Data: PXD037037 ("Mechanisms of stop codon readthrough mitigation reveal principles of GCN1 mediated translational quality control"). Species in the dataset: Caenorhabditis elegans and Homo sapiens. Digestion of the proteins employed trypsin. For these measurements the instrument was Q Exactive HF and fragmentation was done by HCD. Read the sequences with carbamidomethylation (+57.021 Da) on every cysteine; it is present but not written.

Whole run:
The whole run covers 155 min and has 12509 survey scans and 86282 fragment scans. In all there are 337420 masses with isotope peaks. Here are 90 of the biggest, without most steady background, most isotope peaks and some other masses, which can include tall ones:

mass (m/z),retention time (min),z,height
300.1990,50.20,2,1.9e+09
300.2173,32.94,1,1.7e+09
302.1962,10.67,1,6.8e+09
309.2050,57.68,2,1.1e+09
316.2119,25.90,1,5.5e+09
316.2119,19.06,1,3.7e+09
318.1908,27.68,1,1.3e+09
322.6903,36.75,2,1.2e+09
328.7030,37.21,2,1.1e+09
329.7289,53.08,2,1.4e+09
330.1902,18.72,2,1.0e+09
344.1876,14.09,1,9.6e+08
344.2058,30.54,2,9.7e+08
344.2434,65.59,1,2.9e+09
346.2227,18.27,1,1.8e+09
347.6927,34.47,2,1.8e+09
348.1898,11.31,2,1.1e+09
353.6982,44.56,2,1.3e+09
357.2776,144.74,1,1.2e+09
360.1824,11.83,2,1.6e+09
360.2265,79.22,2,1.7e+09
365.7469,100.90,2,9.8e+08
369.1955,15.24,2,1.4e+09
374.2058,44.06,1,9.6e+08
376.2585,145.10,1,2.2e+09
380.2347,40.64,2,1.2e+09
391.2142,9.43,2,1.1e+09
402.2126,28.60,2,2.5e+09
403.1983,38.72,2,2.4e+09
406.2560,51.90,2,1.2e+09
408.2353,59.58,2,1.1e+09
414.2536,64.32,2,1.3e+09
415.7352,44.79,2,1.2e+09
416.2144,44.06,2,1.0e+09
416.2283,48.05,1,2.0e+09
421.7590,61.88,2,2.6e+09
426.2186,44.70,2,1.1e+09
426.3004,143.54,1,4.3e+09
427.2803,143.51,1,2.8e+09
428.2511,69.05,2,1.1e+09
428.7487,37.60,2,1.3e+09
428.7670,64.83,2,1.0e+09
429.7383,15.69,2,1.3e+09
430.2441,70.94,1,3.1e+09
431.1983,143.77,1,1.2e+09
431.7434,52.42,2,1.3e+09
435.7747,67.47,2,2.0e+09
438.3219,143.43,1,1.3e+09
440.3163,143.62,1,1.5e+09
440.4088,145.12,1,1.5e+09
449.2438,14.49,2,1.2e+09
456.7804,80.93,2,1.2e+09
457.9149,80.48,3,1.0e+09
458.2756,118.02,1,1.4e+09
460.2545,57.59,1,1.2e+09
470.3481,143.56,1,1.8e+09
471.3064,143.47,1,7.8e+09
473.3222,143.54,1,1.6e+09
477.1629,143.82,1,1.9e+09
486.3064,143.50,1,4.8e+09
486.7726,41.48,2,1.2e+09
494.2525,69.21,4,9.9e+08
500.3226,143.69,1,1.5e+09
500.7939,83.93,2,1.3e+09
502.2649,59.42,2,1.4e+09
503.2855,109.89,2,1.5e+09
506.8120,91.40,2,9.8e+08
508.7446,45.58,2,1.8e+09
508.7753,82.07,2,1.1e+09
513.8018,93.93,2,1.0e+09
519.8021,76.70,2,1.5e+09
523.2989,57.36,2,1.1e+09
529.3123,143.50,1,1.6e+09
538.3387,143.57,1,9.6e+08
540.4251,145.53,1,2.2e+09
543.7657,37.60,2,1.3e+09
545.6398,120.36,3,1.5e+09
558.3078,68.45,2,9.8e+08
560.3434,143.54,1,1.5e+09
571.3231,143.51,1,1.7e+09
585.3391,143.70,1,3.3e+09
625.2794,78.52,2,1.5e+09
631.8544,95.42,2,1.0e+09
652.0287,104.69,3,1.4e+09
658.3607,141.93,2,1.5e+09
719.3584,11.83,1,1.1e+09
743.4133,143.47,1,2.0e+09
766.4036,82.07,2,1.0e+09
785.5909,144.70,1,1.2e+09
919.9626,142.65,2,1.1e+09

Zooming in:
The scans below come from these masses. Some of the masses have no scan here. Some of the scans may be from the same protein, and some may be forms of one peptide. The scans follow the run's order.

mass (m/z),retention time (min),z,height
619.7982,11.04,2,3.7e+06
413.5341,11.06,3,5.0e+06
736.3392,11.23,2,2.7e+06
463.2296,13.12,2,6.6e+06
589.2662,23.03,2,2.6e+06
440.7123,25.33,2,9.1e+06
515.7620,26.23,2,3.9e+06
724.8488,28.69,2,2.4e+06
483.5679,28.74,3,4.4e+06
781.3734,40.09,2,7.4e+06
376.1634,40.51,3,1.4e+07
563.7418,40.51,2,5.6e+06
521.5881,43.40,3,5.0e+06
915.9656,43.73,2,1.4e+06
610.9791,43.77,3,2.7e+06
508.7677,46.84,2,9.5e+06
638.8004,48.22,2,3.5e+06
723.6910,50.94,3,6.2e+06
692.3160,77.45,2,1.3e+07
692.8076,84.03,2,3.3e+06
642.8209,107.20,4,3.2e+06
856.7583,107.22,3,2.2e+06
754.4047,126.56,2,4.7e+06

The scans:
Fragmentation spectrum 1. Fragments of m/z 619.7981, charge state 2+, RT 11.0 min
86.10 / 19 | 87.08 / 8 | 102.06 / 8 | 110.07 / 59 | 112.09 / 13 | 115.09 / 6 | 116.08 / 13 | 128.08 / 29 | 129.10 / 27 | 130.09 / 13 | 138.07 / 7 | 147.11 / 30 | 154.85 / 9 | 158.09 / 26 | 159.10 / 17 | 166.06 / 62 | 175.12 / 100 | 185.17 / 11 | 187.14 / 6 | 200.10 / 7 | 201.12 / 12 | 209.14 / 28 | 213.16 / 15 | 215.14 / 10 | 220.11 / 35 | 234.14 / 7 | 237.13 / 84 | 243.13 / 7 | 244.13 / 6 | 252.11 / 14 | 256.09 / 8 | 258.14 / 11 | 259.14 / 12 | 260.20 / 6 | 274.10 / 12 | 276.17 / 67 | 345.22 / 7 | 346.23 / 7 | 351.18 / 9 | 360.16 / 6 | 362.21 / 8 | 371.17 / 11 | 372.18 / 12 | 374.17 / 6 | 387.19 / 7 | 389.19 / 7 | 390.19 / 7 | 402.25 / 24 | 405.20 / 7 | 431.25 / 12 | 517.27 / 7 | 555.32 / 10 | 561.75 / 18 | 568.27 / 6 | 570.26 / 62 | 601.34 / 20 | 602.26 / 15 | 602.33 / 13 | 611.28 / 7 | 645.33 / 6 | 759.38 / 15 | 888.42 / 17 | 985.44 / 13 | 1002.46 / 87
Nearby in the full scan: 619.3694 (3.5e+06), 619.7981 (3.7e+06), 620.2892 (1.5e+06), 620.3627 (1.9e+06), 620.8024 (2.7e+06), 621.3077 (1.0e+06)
Best candidate: VHNENQDLNR - 99%
Source protein: MYOsin heavy chain structural genes (myo-5, Q21000)
Ions assigned: {"86.10": "imm L/I", "102.06": "imm E", "110.07": "imm H", "112.09": "imm R-NH3", "158.09": "y1-NH3", "175.12": "y1", "209.14": "a2", "237.13": "b2", "252.11": "internal HN", "351.18": "b3", "402.25": "y3", "517.27": "y4", "561.75": "y9-NH3 2+", "570.26": "y9 2+", "611.28": "prec-NH3 2+", "645.33": "y5", "759.38": "y6", "888.42": "y7", "985.44": "y8-NH3", "1002.46": "y8"}

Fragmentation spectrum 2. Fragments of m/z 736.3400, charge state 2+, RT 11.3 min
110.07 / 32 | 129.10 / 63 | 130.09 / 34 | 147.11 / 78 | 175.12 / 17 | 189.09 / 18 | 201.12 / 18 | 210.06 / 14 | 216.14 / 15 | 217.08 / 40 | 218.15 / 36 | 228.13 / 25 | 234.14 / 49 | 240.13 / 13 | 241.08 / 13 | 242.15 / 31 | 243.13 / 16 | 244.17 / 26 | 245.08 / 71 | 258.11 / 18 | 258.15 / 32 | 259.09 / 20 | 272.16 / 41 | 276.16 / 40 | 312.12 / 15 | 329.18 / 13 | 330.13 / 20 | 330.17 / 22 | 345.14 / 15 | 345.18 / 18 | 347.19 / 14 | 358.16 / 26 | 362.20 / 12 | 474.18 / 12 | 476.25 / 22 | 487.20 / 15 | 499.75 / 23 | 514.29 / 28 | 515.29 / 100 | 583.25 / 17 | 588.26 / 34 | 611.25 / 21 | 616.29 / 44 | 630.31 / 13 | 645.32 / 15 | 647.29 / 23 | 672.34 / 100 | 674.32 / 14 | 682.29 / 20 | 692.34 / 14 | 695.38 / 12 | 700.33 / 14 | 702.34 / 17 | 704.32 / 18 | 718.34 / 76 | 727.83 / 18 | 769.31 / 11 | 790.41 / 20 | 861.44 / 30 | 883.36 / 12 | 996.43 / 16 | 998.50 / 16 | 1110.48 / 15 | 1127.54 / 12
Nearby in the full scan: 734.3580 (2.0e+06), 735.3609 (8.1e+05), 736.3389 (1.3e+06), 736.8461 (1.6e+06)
Best candidate: SEQEHASNLNQSK - 90%
Source protein: MYOsin heavy chain structural genes (myo-5, Q21000)
Ions assigned: {"110.07": "imm H", "129.10": "y1-H2O", "130.09": "y1-NH3", "147.11": "y1", "189.09": "a2", "216.14": "y2-H2O", "217.08": "b2", "234.14": "y2", "345.14": "b3", "345.18": "y3-NH3", "362.20": "y3", "474.18": "b4", "476.25": "y4", "499.75": "y9 2+", "583.25": "a5", "611.25": "b5", "682.29": "b6", "727.83": "prec-NH3 2+", "769.31": "b7", "790.41": "y7", "861.44": "y8", "883.36": "b8", "996.43": "b9", "998.50": "y9", "1110.48": "b10", "1127.54": "y10"}

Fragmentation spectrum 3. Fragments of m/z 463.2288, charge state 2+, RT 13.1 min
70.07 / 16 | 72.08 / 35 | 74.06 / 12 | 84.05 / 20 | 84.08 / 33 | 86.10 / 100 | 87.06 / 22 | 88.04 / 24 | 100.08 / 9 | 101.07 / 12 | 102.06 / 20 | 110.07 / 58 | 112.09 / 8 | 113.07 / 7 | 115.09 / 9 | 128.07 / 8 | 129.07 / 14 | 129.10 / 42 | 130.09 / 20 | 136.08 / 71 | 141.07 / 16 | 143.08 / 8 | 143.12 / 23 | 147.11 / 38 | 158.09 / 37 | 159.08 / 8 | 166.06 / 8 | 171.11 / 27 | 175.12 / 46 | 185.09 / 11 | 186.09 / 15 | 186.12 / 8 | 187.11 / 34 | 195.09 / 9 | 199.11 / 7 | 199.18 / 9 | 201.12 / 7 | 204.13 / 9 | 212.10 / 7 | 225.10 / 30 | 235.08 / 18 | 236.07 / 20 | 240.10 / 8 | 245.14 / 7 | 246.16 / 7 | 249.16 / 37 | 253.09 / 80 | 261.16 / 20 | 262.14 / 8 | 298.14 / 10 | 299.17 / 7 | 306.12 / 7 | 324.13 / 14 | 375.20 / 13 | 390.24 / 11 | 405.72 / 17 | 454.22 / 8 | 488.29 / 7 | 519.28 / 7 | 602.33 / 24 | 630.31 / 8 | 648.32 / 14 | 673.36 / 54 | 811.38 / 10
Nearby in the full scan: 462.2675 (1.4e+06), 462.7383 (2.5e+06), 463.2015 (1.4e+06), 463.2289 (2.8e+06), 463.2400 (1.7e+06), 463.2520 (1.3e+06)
Best candidate: DHANLAER - 99%
Source protein: MYOsin heavy chain structural genes (myo-5, Q21000)
Ions assigned: {"84.05": "imm E-H2O", "86.10": "imm L/I", "87.06": "imm N", "88.04": "a1", "102.06": "imm E", "110.07": "imm H", "112.09": "imm R-NH3", "158.09": "y1-NH3", "175.12": "y1", "186.09": "internal AN", "225.10": "a2", "235.08": "b2-H2O", "253.09": "b2", "299.17": "internal ANL", "306.12": "b3-H2O", "324.13": "b3", "375.20": "y3", "405.72": "y7 2+", "454.22": "prec-H2O 2+", "488.29": "y4", "602.33": "y5", "673.36": "y6"}

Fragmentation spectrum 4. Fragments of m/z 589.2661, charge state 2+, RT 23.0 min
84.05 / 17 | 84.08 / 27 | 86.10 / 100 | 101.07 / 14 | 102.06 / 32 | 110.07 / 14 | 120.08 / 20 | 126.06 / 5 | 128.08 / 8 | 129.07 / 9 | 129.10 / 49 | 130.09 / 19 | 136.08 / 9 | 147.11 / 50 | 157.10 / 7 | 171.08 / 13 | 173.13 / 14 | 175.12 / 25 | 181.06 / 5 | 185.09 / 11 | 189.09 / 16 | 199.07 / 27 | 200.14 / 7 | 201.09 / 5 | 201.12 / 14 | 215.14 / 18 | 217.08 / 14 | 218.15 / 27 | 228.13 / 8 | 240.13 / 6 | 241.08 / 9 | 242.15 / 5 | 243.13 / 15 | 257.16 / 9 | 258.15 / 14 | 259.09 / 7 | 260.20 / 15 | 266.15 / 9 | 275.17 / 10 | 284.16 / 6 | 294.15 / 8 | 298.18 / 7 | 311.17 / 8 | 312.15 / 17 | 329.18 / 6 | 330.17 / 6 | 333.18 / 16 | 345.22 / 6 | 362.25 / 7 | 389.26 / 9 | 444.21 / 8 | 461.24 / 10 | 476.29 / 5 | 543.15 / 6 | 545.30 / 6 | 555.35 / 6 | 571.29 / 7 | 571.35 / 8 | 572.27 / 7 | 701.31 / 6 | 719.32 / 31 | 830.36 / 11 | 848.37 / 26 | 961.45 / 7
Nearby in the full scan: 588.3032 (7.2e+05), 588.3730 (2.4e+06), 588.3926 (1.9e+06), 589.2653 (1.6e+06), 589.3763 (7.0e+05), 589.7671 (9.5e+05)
Best candidate: ESLEEEQDAK - 99%
Source protein: MYOsin heavy chain structural genes (myo-5, Q21000)
Ions assigned: {"84.05": "imm E-H2O", "84.08": "imm K-NH3", "86.10": "imm L/I", "101.07": "imm Q", "102.06": "a1", "129.10": "y1-H2O", "130.09": "y1-NH3", "147.11": "y1", "189.09": "a2", "199.07": "b2-H2O", "200.14": "y2-H2O", "201.12": "y2-NH3", "215.14": "internal LE-CO", "217.08": "b2", "218.15": "y2", "241.08": "internal EE-H2O", "243.13": "internal LE", "259.09": "internal EE", "312.15": "b3-H2O", "333.18": "y3", "444.21": "y4-NH3", "461.24": "y4", "572.27": "y5-H2O", "701.31": "y6-H2O", "719.32": "y6", "830.36": "y7-H2O", "848.37": "y7", "961.45": "y8"}

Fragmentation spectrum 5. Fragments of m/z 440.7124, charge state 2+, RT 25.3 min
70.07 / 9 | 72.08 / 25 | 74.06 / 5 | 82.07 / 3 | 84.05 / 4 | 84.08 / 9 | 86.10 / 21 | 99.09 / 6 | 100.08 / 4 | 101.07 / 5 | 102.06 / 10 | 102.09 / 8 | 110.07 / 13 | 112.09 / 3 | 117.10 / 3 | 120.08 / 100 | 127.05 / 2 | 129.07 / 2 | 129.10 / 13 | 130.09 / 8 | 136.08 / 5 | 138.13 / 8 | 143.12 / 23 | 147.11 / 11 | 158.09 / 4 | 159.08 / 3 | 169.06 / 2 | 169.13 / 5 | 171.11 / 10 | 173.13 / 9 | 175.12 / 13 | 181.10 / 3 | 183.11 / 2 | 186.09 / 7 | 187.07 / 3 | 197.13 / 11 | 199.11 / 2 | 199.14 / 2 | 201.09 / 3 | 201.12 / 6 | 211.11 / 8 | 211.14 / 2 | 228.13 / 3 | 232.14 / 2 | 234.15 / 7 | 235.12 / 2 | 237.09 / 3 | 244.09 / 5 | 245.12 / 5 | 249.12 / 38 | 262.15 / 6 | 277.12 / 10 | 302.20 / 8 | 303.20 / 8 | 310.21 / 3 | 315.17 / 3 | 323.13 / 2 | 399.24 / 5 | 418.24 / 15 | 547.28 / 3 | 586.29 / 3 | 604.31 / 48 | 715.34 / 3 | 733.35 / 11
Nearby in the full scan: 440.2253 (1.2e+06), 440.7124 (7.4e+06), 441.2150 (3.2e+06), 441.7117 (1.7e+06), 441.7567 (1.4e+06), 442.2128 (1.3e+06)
Best candidate: FEGEGVSR - 99%
Source protein: MYOsin heavy chain structural genes (myo-5, Q21000)
Ions assigned: {"72.08": "imm V", "84.05": "imm E-H2O", "102.06": "imm E", "112.09": "imm R-NH3", "120.08": "imm F", "158.09": "y1-NH3", "159.08": "internal EG-CO", "169.06": "internal EG-H2O", "175.12": "y1", "187.07": "internal EG", "244.09": "internal GEG", "245.12": "y2-NH3", "249.12": "a2", "262.15": "y2", "277.12": "b2", "418.24": "y4", "547.28": "y5", "586.29": "y6-H2O", "604.31": "y6", "715.34": "y7-H2O", "733.35": "y7"}

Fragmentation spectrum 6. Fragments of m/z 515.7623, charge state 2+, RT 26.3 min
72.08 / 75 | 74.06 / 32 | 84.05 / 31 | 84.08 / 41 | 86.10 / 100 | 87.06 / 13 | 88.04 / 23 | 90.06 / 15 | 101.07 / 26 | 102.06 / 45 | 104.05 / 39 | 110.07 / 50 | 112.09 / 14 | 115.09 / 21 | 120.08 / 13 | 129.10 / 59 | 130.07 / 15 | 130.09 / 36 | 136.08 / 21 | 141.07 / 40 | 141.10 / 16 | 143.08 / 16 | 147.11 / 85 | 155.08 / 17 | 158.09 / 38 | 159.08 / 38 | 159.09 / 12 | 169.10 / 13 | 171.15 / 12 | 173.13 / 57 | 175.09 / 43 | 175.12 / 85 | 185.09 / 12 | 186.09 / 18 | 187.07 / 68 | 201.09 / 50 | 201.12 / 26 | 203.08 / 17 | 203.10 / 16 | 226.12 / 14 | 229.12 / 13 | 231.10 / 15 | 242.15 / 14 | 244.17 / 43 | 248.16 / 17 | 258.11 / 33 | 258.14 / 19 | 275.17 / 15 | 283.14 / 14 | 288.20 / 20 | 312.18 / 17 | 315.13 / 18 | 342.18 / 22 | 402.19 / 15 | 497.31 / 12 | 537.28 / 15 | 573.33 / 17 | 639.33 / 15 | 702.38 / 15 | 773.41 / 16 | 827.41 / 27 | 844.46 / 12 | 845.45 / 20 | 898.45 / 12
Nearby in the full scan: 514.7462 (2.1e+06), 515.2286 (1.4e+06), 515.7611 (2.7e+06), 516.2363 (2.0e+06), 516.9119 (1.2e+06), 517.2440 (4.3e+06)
Best candidate: ADAAENALQK - 99%
Source protein: MYOsin heavy chain structural genes (myo-5, Q21000)
Ions assigned: {"84.05": "imm E-H2O", "84.08": "imm K-NH3", "86.10": "imm L/I", "87.06": "imm N", "88.04": "imm D", "101.07": "imm Q", "102.06": "imm E", "129.10": "y1-H2O", "130.09": "y1-NH3", "147.11": "y1", "159.08": "a2", "187.07": "b2", "258.11": "b3", "258.14": "y2-NH3", "275.17": "y2", "315.13": "internal AEN", "573.33": "y5", "702.38": "y6", "773.41": "y7"}

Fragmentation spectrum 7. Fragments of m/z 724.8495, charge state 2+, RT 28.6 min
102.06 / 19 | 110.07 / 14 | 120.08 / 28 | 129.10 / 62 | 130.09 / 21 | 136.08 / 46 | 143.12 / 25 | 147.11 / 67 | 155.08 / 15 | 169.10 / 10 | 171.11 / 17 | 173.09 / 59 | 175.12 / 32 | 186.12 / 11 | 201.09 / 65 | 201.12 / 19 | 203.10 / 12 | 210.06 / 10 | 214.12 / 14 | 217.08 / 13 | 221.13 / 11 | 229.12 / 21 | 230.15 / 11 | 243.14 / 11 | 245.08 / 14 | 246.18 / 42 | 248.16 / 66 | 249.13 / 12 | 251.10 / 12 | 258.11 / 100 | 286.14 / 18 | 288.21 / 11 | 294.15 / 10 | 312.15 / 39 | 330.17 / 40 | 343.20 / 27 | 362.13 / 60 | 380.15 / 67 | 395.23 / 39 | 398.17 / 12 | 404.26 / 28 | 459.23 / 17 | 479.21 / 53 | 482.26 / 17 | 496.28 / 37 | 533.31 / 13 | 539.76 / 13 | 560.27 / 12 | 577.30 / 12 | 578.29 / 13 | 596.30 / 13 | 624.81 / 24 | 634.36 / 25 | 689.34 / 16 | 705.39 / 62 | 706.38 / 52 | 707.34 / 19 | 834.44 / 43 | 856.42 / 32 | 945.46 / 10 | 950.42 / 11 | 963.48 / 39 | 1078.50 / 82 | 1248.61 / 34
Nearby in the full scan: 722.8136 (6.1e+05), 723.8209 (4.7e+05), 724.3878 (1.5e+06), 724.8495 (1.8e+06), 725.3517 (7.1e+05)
Best candidate: AEGLDEEATETRK - 99%
Source protein: Cell division cycle 5-like protein (cdc-5l, G5EFC4)
Ions assigned: {"102.06": "imm E", "129.10": "y1-H2O", "130.09": "y1-NH3", "147.11": "y1", "173.09": "a2", "201.09": "b2", "258.11": "b3", "286.14": "internal GLD", "404.26": "y3", "533.31": "y4", "539.76": "y9 2+", "596.30": "y10 2+", "624.81": "y11 2+", "634.36": "y5", "689.34": "y12 2+", "705.39": "y6", "834.44": "y7", "945.46": "y8-H2O", "963.48": "y8", "1078.50": "y9", "1248.61": "y11"}

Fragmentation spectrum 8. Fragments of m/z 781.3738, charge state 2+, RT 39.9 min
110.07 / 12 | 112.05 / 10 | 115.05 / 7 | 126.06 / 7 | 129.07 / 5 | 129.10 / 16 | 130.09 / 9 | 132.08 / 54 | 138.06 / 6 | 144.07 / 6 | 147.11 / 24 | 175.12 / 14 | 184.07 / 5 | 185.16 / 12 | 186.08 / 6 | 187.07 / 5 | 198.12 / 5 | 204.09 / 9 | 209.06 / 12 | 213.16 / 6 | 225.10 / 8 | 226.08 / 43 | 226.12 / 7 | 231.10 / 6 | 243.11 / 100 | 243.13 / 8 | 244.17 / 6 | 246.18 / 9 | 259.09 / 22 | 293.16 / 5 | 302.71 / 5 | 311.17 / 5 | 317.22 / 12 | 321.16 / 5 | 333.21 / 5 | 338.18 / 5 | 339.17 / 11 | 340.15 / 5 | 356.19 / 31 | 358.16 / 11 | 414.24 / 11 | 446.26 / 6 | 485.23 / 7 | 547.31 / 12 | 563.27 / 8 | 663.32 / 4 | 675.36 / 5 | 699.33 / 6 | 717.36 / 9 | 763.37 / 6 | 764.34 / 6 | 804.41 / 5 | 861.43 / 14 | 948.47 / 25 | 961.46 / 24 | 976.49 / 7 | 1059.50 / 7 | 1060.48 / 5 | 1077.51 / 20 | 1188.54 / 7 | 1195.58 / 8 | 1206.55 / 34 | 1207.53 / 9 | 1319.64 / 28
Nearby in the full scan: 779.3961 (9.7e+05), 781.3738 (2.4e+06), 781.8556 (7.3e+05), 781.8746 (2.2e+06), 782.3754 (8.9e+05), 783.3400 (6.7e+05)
Best candidate: NQLEESGEQTEAVK - 99%
Source protein: MYOsin heavy chain structural genes (myo-5, Q21000)
Ions assigned: {"129.10": "y1-H2O", "130.09": "y1-NH3", "147.11": "y1", "187.07": "internal GE", "225.10": "b2-H2O", "226.08": "b2-NH3", "231.10": "internal TE", "243.11": "b2", "243.13": "internal LE", "246.18": "y2", "259.09": "internal EE", "317.22": "y3", "338.18": "b3-H2O", "339.17": "b3-NH3", "356.19": "b3", "446.26": "y4", "485.23": "b4", "547.31": "y5", "675.36": "y6", "804.41": "y7", "861.43": "y8", "948.47": "y9", "1059.50": "y10-H2O", "1060.48": "y10-NH3", "1077.51": "y10", "1188.54": "y11-H2O", "1206.55": "y11", "1319.64": "y12"}

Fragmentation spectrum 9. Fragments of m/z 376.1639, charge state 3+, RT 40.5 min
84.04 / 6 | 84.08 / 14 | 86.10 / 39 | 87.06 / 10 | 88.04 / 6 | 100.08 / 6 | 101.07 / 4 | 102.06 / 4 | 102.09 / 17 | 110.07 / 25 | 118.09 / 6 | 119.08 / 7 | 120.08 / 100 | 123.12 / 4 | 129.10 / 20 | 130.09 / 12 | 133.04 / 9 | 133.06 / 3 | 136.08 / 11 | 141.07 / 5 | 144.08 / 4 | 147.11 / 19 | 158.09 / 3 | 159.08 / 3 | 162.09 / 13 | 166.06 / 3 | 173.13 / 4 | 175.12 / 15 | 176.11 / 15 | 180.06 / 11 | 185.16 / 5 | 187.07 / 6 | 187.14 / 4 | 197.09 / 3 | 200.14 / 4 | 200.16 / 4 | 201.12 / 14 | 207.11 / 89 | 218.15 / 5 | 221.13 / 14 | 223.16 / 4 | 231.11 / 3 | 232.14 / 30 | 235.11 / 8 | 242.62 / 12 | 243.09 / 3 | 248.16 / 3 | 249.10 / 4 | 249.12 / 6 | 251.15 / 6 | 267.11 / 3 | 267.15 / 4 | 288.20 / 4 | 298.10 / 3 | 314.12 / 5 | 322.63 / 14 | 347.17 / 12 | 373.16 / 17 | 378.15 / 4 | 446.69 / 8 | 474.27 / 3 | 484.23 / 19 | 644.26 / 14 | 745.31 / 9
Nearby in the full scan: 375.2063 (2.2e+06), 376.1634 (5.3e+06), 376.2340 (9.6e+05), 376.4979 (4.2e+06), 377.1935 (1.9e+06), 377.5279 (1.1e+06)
Best candidate: SFFTCHDGR - 99%
Source protein: Chitin-binding type-2 domain-containing protein (C39D10.7, Q18529)
Ions assigned: {"88.04": "imm D", "110.07": "imm H", "120.08": "imm F", "133.04": "imm C(cam)", "158.09": "y1-NH3", "175.12": "y1", "207.11": "a2", "221.13": "internal FT-CO", "231.11": "internal FT-H2O", "232.14": "y2", "235.11": "b2", "242.62": "y4 2+", "249.12": "internal FT", "298.10": "internal CH", "314.12": "y5-NH3 2+", "322.63": "y5 2+", "347.17": "y3", "373.16": "y6 2+", "446.69": "y7 2+", "484.23": "y4", "644.26": "y5", "745.31": "y6"}

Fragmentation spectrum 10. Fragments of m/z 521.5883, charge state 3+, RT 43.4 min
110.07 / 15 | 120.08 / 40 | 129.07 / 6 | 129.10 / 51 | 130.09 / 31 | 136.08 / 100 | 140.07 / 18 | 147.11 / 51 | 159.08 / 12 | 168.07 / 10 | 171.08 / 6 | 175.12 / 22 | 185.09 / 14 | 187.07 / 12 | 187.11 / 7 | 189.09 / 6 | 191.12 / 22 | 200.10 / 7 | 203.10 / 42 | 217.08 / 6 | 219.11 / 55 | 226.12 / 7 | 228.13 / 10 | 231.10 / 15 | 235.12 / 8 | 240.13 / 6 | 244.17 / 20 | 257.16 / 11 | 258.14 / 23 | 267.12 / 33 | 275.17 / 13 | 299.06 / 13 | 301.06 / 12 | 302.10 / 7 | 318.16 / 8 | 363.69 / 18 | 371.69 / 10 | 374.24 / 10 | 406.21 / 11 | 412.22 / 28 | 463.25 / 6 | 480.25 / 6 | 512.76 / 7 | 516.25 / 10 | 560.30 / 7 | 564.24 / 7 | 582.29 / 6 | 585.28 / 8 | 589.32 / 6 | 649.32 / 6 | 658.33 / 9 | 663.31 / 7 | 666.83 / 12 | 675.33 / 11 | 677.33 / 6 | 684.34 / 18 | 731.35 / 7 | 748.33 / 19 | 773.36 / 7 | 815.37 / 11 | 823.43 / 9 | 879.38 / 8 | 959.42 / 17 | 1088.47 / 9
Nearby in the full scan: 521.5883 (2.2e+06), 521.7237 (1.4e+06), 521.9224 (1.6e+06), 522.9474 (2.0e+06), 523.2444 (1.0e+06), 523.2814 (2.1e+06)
Best candidate: TEERFPQDADVQK - 99%
Source protein: FACT complex subunit spt-16 (spt-16, Q9N5R9)
Ions assigned: {"120.08": "imm F", "129.10": "y1-H2O", "130.09": "y1-NH3", "147.11": "y1", "203.10": "a2", "231.10": "b2", "257.16": "y2-H2O", "258.14": "y2-NH3", "275.17": "y2", "302.10": "internal DAD", "374.24": "y3", "516.25": "b4", "560.30": "y5", "663.31": "b5", "666.83": "y11 2+", "675.33": "y6", "731.35": "y12 2+"}

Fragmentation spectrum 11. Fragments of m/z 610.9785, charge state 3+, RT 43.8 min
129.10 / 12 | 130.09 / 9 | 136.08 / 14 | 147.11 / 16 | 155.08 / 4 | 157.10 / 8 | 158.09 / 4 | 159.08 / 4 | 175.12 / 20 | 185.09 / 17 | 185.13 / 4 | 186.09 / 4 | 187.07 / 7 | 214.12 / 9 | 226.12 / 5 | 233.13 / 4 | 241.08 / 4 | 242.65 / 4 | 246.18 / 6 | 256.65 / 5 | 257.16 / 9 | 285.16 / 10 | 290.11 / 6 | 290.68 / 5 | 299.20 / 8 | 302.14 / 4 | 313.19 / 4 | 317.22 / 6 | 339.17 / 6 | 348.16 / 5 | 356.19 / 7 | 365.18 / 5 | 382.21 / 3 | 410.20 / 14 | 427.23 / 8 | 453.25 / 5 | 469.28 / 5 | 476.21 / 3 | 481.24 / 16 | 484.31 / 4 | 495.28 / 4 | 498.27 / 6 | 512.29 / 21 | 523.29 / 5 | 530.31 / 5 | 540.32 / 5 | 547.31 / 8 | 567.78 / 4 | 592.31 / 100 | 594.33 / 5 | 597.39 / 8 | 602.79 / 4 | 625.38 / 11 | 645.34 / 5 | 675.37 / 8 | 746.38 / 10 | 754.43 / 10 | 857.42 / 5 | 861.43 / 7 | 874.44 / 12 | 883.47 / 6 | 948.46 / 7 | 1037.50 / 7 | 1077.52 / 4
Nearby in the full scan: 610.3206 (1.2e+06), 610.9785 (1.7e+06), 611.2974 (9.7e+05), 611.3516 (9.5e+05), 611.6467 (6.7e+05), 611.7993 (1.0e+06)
Relative to scan 8, the neutral mass is about 269.18 Da heavier. Recurring here: that scan's y1, y2, y3, y5, y6, y8, y9 and y10. Moved by the same mass: scan 8's b2 to 512.29 (b4 here), b3 to 625.38 (b5 here), b4 to 754.43 (b6 here).
Best candidate: LRNQLEESGEQTEAVK - 99%
Source protein: MYOsin heavy chain structural genes (myo-5, Q21000)
Ions assigned: {"129.10": "y1-H2O", "130.09": "y1-NH3", "147.11": "y1", "246.18": "y2", "256.65": "b4 2+", "302.14": "internal TEA", "313.19": "b5 2+", "317.22": "y3", "356.19": "internal NQL", "512.29": "b4", "547.31": "y5", "597.39": "a5", "625.38": "b5", "675.37": "y6", "754.43": "b6", "861.43": "y8", "883.47": "b7", "948.46": "y9", "1077.52": "y10"}

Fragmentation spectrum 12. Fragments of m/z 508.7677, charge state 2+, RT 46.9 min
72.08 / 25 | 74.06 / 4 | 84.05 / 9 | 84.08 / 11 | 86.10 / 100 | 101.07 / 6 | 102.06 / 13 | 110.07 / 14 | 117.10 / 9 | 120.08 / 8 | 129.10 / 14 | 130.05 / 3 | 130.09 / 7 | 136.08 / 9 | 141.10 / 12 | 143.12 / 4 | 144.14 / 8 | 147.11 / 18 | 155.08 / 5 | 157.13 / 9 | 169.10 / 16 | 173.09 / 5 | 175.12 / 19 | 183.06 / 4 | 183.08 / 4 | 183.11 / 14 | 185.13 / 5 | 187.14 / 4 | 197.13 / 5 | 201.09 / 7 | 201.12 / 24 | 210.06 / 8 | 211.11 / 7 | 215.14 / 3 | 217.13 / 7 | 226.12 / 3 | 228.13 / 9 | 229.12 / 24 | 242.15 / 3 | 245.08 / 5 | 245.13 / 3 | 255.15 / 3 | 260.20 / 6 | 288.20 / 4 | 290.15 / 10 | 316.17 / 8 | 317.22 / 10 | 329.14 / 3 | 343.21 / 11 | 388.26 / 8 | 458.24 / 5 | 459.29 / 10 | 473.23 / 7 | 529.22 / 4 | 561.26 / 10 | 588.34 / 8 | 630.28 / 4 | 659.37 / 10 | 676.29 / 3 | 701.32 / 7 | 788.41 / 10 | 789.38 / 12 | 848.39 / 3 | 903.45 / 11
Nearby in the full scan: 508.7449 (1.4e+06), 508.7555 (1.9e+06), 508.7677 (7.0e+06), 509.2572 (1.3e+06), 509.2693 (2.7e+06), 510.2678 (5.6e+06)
Best candidate: LDEAEAAGIK - 99%
Source protein: MYOsin heavy chain structural genes (myo-5, Q21000)
Ions assigned: {"84.05": "imm E-H2O", "84.08": "imm K-NH3", "86.10": "imm L/I", "102.06": "imm E", "129.10": "y1-H2O", "130.09": "y1-NH3", "147.11": "y1", "201.12": "a2", "211.11": "b2-H2O", "229.12": "b2", "242.15": "internal AGI", "260.20": "y2", "317.22": "y3", "329.14": "internal EAAG", "388.26": "y4", "459.29": "y5", "588.34": "y6", "659.37": "y7", "788.41": "y8", "903.45": "y9"}

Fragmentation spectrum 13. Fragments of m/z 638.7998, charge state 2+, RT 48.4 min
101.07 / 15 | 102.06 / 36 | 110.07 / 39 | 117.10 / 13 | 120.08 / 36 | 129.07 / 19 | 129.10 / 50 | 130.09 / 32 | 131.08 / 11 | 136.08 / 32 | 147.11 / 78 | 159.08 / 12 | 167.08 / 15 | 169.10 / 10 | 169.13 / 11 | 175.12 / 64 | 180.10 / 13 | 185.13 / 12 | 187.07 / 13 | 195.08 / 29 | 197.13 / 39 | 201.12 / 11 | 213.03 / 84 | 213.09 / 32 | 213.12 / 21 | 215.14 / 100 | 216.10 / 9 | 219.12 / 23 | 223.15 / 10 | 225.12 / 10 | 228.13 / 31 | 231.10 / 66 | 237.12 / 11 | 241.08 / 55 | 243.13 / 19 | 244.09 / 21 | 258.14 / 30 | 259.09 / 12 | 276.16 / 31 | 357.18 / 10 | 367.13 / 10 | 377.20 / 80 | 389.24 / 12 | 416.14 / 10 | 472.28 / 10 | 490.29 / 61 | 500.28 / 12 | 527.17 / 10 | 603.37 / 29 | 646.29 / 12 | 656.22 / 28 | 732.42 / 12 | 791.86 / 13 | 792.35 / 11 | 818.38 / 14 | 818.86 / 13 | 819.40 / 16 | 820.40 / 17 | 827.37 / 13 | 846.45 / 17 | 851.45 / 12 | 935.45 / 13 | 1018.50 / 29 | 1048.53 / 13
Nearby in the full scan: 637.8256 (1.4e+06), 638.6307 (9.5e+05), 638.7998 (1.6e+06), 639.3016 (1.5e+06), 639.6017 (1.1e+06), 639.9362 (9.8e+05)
Best candidate: EEGDNEILTEK - 99%
Source protein: FACT complex subunit spt-16 (spt-16, Q9N5R9)
Ions assigned: {"102.06": "a1", "129.10": "y1-H2O", "130.09": "y1-NH3", "147.11": "y1", "231.10": "a2", "241.08": "b2-H2O", "258.14": "y2-H2O", "259.09": "b2", "276.16": "y2", "377.20": "y3", "416.14": "internal EGDN", "472.28": "y4-H2O", "490.29": "y4", "527.17": "b5-H2O", "603.37": "y5", "656.22": "b6-H2O", "732.42": "y6", "846.45": "y7", "1018.50": "y9"}

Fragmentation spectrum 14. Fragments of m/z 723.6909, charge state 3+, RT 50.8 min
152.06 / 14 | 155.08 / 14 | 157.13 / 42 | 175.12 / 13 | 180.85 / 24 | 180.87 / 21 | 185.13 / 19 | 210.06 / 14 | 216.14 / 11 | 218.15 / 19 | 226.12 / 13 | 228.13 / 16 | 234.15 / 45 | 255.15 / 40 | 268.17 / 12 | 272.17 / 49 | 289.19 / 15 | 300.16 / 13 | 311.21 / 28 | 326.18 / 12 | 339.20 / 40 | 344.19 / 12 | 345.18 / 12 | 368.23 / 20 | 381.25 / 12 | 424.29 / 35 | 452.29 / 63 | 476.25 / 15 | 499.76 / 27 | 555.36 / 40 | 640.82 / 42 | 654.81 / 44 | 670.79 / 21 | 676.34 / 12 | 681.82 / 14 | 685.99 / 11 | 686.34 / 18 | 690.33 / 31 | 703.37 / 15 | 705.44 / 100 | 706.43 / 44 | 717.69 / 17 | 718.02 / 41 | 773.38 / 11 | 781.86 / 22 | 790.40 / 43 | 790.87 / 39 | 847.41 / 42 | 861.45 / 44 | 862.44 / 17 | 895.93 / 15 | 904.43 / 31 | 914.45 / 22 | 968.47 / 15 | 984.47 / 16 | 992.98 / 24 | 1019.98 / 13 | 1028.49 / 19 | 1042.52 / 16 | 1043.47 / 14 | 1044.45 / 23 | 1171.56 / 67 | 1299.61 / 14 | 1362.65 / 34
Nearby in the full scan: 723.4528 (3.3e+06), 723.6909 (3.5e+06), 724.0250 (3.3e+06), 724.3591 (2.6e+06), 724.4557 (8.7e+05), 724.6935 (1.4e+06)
Compared with scan 2, this peptide measures about 697.39 Da heavier. Shared peaks include scan 2's y2, y4, y7, y8 and y9 2+. Moved by the same mass: that scan's b2 to 914.45 (b8 here), b3 to 1042.52 (b9 here), b4 to 1171.56 (b10 here).
Best candidate: LADELRSEQEHASNLNQSK - 99%
Source protein: MYOsin heavy chain structural genes (myo-5, Q21000)
Ions assigned: {"157.13": "a2", "185.13": "b2", "216.14": "y2-H2O", "228.13": "internal NL", "234.15": "y2", "300.16": "b3", "344.19": "y3-H2O", "345.18": "y3-NH3", "476.25": "y4", "499.76": "y9 2+", "654.81": "b11 2+", "681.82": "b12-NH3 2+", "685.99": "y18 3+", "690.33": "b12 2+", "703.37": "y6", "717.69": "prec-H2O 3+", "718.02": "prec-NH3 3+", "773.38": "y7-NH3", "781.86": "b14-H2O 2+", "790.40": "y7", "790.87": "b14 2+", "847.41": "b15 2+", "861.45": "y8", "895.93": "b16-NH3 2+", "904.43": "b16 2+", "914.45": "b8", "968.47": "b17 2+", "992.98": "y17 2+", "1019.98": "y18-NH3 2+", "1028.49": "y18 2+", "1042.52": "b9", "1171.56": "b10"}

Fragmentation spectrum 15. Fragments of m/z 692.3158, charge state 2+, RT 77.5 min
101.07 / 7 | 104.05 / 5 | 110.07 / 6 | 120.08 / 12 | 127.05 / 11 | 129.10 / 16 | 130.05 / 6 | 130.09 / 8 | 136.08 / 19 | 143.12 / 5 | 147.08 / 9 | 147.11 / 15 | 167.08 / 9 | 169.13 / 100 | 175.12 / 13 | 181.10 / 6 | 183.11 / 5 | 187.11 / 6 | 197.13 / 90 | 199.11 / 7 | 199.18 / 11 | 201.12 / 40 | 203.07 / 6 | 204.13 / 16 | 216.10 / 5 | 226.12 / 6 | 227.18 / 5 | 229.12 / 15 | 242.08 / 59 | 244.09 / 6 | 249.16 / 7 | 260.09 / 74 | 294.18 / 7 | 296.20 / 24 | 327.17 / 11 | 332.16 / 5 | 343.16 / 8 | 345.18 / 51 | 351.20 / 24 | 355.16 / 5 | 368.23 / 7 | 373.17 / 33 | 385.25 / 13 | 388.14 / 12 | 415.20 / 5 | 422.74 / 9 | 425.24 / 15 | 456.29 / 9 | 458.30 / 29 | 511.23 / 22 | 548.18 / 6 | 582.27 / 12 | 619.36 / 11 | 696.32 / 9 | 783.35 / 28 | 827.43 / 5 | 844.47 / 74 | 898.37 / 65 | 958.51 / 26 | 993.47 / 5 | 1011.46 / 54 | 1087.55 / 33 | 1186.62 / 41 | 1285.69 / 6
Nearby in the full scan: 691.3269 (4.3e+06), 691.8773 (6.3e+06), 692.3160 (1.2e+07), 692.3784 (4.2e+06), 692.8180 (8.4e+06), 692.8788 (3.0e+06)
Best candidate: GSDIIDSNACFGK - 99%
Source protein: Chitin-binding type-2 domain-containing protein (C39D10.7, Q18529)
Ions assigned: {"120.08": "imm F", "127.05": "b2-H2O", "129.10": "y1-H2O", "130.09": "y1-NH3", "147.11": "y1", "187.11": "y2-NH3", "204.13": "y2", "242.08": "b3-H2O", "260.09": "b3", "345.18": "a4", "351.20": "y3", "355.16": "b4-H2O", "373.17": "b4", "511.23": "y4", "582.27": "y5", "696.32": "y6", "783.35": "y7", "898.37": "y8", "1011.46": "y9"}

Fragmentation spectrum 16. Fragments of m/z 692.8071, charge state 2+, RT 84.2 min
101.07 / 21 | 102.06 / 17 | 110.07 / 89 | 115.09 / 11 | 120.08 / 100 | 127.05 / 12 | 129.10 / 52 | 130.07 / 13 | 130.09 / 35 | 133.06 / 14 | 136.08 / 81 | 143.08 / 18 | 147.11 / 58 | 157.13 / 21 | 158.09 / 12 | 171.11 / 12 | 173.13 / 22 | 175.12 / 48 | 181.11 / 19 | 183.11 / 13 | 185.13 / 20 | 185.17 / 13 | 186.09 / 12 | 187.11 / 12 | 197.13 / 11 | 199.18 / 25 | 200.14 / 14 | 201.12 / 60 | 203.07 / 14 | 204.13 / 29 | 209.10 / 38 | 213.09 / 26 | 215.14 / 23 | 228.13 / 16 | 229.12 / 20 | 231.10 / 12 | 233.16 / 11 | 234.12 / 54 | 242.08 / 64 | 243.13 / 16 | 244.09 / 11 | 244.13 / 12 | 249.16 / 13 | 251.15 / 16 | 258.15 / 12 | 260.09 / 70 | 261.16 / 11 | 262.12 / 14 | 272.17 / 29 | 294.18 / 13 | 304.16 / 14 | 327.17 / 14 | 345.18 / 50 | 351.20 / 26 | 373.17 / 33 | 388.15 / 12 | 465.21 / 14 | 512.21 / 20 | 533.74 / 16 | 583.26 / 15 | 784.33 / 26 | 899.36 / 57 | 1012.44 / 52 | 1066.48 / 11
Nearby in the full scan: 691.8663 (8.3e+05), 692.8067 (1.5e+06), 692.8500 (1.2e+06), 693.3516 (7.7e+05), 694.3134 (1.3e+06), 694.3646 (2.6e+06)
Against scan 15, the neutral mass is about 0.98 Da heavier. Shared peaks include that scan's b3, b4, y1, y2 and y3. Moved by the same mass: scan 15's y7 to 784.33, y8 to 899.36, y9 to 1012.44.
Best candidate: GSDIIDSN(deam)ACFGK - 60% or none of these - 40%
Source protein: Chitin-binding type-2 domain-containing protein (C39D10.7, Q18529), if the peptide is right
Ions assigned: {"120.08": "imm F", "127.05": "b2-H2O", "129.10": "y1-H2O", "130.09": "y1-NH3", "147.11": "y1", "187.11": "y2-NH3", "204.13": "y2", "242.08": "b3-H2O", "260.09": "b3", "345.18": "a4", "351.20": "y3", "373.17": "b4", "784.33": "y7", "899.36": "y8", "1012.44": "y9"}

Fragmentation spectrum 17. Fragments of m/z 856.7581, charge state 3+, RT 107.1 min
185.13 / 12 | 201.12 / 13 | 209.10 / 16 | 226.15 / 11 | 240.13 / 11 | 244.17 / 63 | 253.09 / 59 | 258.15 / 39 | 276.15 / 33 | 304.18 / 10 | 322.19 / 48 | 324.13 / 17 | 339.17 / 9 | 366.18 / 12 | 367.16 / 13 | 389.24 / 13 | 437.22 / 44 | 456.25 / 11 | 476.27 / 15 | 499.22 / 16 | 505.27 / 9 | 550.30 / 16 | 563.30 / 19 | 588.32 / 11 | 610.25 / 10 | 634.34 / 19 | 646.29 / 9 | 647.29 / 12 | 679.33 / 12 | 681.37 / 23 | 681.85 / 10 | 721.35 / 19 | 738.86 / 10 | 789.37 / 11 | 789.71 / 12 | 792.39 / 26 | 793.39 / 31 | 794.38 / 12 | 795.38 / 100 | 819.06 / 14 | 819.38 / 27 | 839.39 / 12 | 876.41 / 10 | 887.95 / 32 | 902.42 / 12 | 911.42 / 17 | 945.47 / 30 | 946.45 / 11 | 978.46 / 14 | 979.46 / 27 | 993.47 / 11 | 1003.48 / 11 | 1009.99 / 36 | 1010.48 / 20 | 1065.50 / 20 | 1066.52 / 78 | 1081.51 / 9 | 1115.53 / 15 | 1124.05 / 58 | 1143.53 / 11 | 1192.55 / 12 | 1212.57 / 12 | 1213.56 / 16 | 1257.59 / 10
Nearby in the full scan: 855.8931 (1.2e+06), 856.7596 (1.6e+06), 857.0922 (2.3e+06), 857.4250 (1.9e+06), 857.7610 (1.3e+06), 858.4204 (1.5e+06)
Best candidate: LAHDLEDAQVDADRANSIASSLEK - 99%
Source protein: MYOsin heavy chain structural genes (myo-5, Q21000)
Ions assigned: {"185.13": "b2", "201.12": "internal SI", "209.10": "internal AH", "253.09": "internal HD", "258.15": "y2-H2O", "276.15": "y2", "304.18": "b3-H2O", "322.19": "b3", "324.13": "internal AHD", "366.18": "internal HDL", "389.24": "y3", "437.22": "b4", "476.27": "y4", "550.30": "b5", "563.30": "y5", "588.32": "y11 2+", "634.34": "y6", "679.33": "b6", "681.37": "y13 2+", "738.86": "y14 2+", "794.38": "b7", "795.38": "y22 3+", "819.06": "y23 3+", "887.95": "y17 2+", "902.42": "b17-H2O 2+", "911.42": "b17 2+", "945.47": "y18 2+", "993.47": "b9", "1003.48": "b19 2+", "1009.99": "y19 2+", "1066.52": "y20 2+", "1081.51": "b21-H2O 2+", "1115.53": "y21-NH3 2+", "1124.05": "y21 2+", "1192.55": "y22 2+"}

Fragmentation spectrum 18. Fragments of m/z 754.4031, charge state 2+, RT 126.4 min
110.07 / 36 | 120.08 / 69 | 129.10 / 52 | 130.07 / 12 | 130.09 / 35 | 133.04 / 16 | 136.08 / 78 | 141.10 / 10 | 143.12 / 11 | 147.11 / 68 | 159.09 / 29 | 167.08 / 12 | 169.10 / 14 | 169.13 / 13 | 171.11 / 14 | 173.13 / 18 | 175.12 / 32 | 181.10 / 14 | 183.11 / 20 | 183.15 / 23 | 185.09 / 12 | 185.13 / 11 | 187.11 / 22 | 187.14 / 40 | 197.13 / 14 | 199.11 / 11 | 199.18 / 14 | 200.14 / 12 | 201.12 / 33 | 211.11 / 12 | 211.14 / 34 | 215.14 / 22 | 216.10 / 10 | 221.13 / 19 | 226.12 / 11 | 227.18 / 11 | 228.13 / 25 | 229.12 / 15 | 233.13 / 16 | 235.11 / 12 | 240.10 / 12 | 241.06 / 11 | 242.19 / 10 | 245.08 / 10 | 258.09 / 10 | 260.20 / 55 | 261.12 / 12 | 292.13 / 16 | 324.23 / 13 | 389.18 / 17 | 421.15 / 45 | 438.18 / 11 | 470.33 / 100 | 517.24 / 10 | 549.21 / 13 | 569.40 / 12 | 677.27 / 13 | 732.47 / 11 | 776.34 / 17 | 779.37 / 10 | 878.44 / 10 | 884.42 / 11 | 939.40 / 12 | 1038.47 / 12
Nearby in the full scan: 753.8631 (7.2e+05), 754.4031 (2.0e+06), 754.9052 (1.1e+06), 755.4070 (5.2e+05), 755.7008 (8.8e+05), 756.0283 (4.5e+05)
Best candidate: CPYQQVYVPILK - 99%
Source protein: Chitin-binding type-2 domain-containing protein (C39D10.7, Q18529)
Ions assigned: {"129.10": "y1-H2O", "130.09": "y1-NH3", "133.04": "a1", "136.08": "imm Y", "147.11": "y1", "242.19": "y2-H2O", "258.09": "b2", "260.20": "y2", "324.23": "internal PIL", "389.18": "internal PYQ", "421.15": "b3", "470.33": "y4", "517.24": "internal PYQQ", "549.21": "b4", "569.40": "y5", "677.27": "b5", "732.47": "y6", "776.34": "b6", "779.37": "internal PYQQVY", "939.40": "b7", "1038.47": "b8"}

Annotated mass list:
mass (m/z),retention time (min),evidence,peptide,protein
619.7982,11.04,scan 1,VHNENQDLNR,myo-5
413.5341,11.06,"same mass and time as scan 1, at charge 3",VHNENQDLNR,myo-5
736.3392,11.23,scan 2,SEQEHASNLNQSK,myo-5
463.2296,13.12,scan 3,DHANLAER,myo-5
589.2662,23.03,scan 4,ESLEEEQDAK,myo-5
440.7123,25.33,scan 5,FEGEGVSR,myo-5
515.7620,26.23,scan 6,ADAAENALQK,myo-5
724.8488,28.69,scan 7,AEGLDEEATETRK,cdc-5l
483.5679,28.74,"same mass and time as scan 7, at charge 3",AEGLDEEATETRK,cdc-5l
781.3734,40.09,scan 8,NQLEESGEQTEAVK,myo-5
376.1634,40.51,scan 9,SFFTCHDGR,C39D10.7
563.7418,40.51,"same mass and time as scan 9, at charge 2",SFFTCHDGR,C39D10.7
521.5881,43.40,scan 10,TEERFPQDADVQK,spt-16
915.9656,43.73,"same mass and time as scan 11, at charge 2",LRNQLEESGEQTEAVK,myo-5
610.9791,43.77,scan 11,LRNQLEESGEQTEAVK,myo-5
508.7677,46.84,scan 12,LDEAEAAGIK,myo-5
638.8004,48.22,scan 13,EEGDNEILTEK,spt-16
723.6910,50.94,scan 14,LADELRSEQEHASNLNQSK,myo-5
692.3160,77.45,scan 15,GSDIIDSNACFGK,C39D10.7
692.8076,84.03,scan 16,GSDIIDSN(deam)ACFGK (uncertain),"C39D10.7, if the peptide is right"
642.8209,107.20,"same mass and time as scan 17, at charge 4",LAHDLEDAQVDADRANSIASSLEK,myo-5
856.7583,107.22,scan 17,LAHDLEDAQVDADRANSIASSLEK,myo-5
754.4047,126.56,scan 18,CPYQQVYVPILK,C39D10.7

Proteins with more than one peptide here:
- Scans 1, 2, 3, 4, 5, 6, 8, 11, 12, 14 and 17: 11 peptides of MYOsin heavy chain structural genes (myo-5, Q21000). These scans cover residues 1290-1299, 1355-1364, 1385-1392, 1431-1454, 1494-1509, 1679-1686, 1775-1793, 1807-1816 and 1920-1929 of its 1974 residues.
- Scans 9, 15 and 18: 3 peptides of Chitin-binding type-2 domain-containing protein (C39D10.7, Q18529). These scans cover residues 130-141, 435-443 and 932-944 of its 1171 residues. Scan 16 may belong here too.
- Scans 10 and 13: 2 peptides of FACT complex subunit spt-16 (spt-16, Q9N5R9). These scans cover residues 410-420 and 514-526 of its 1030 residues.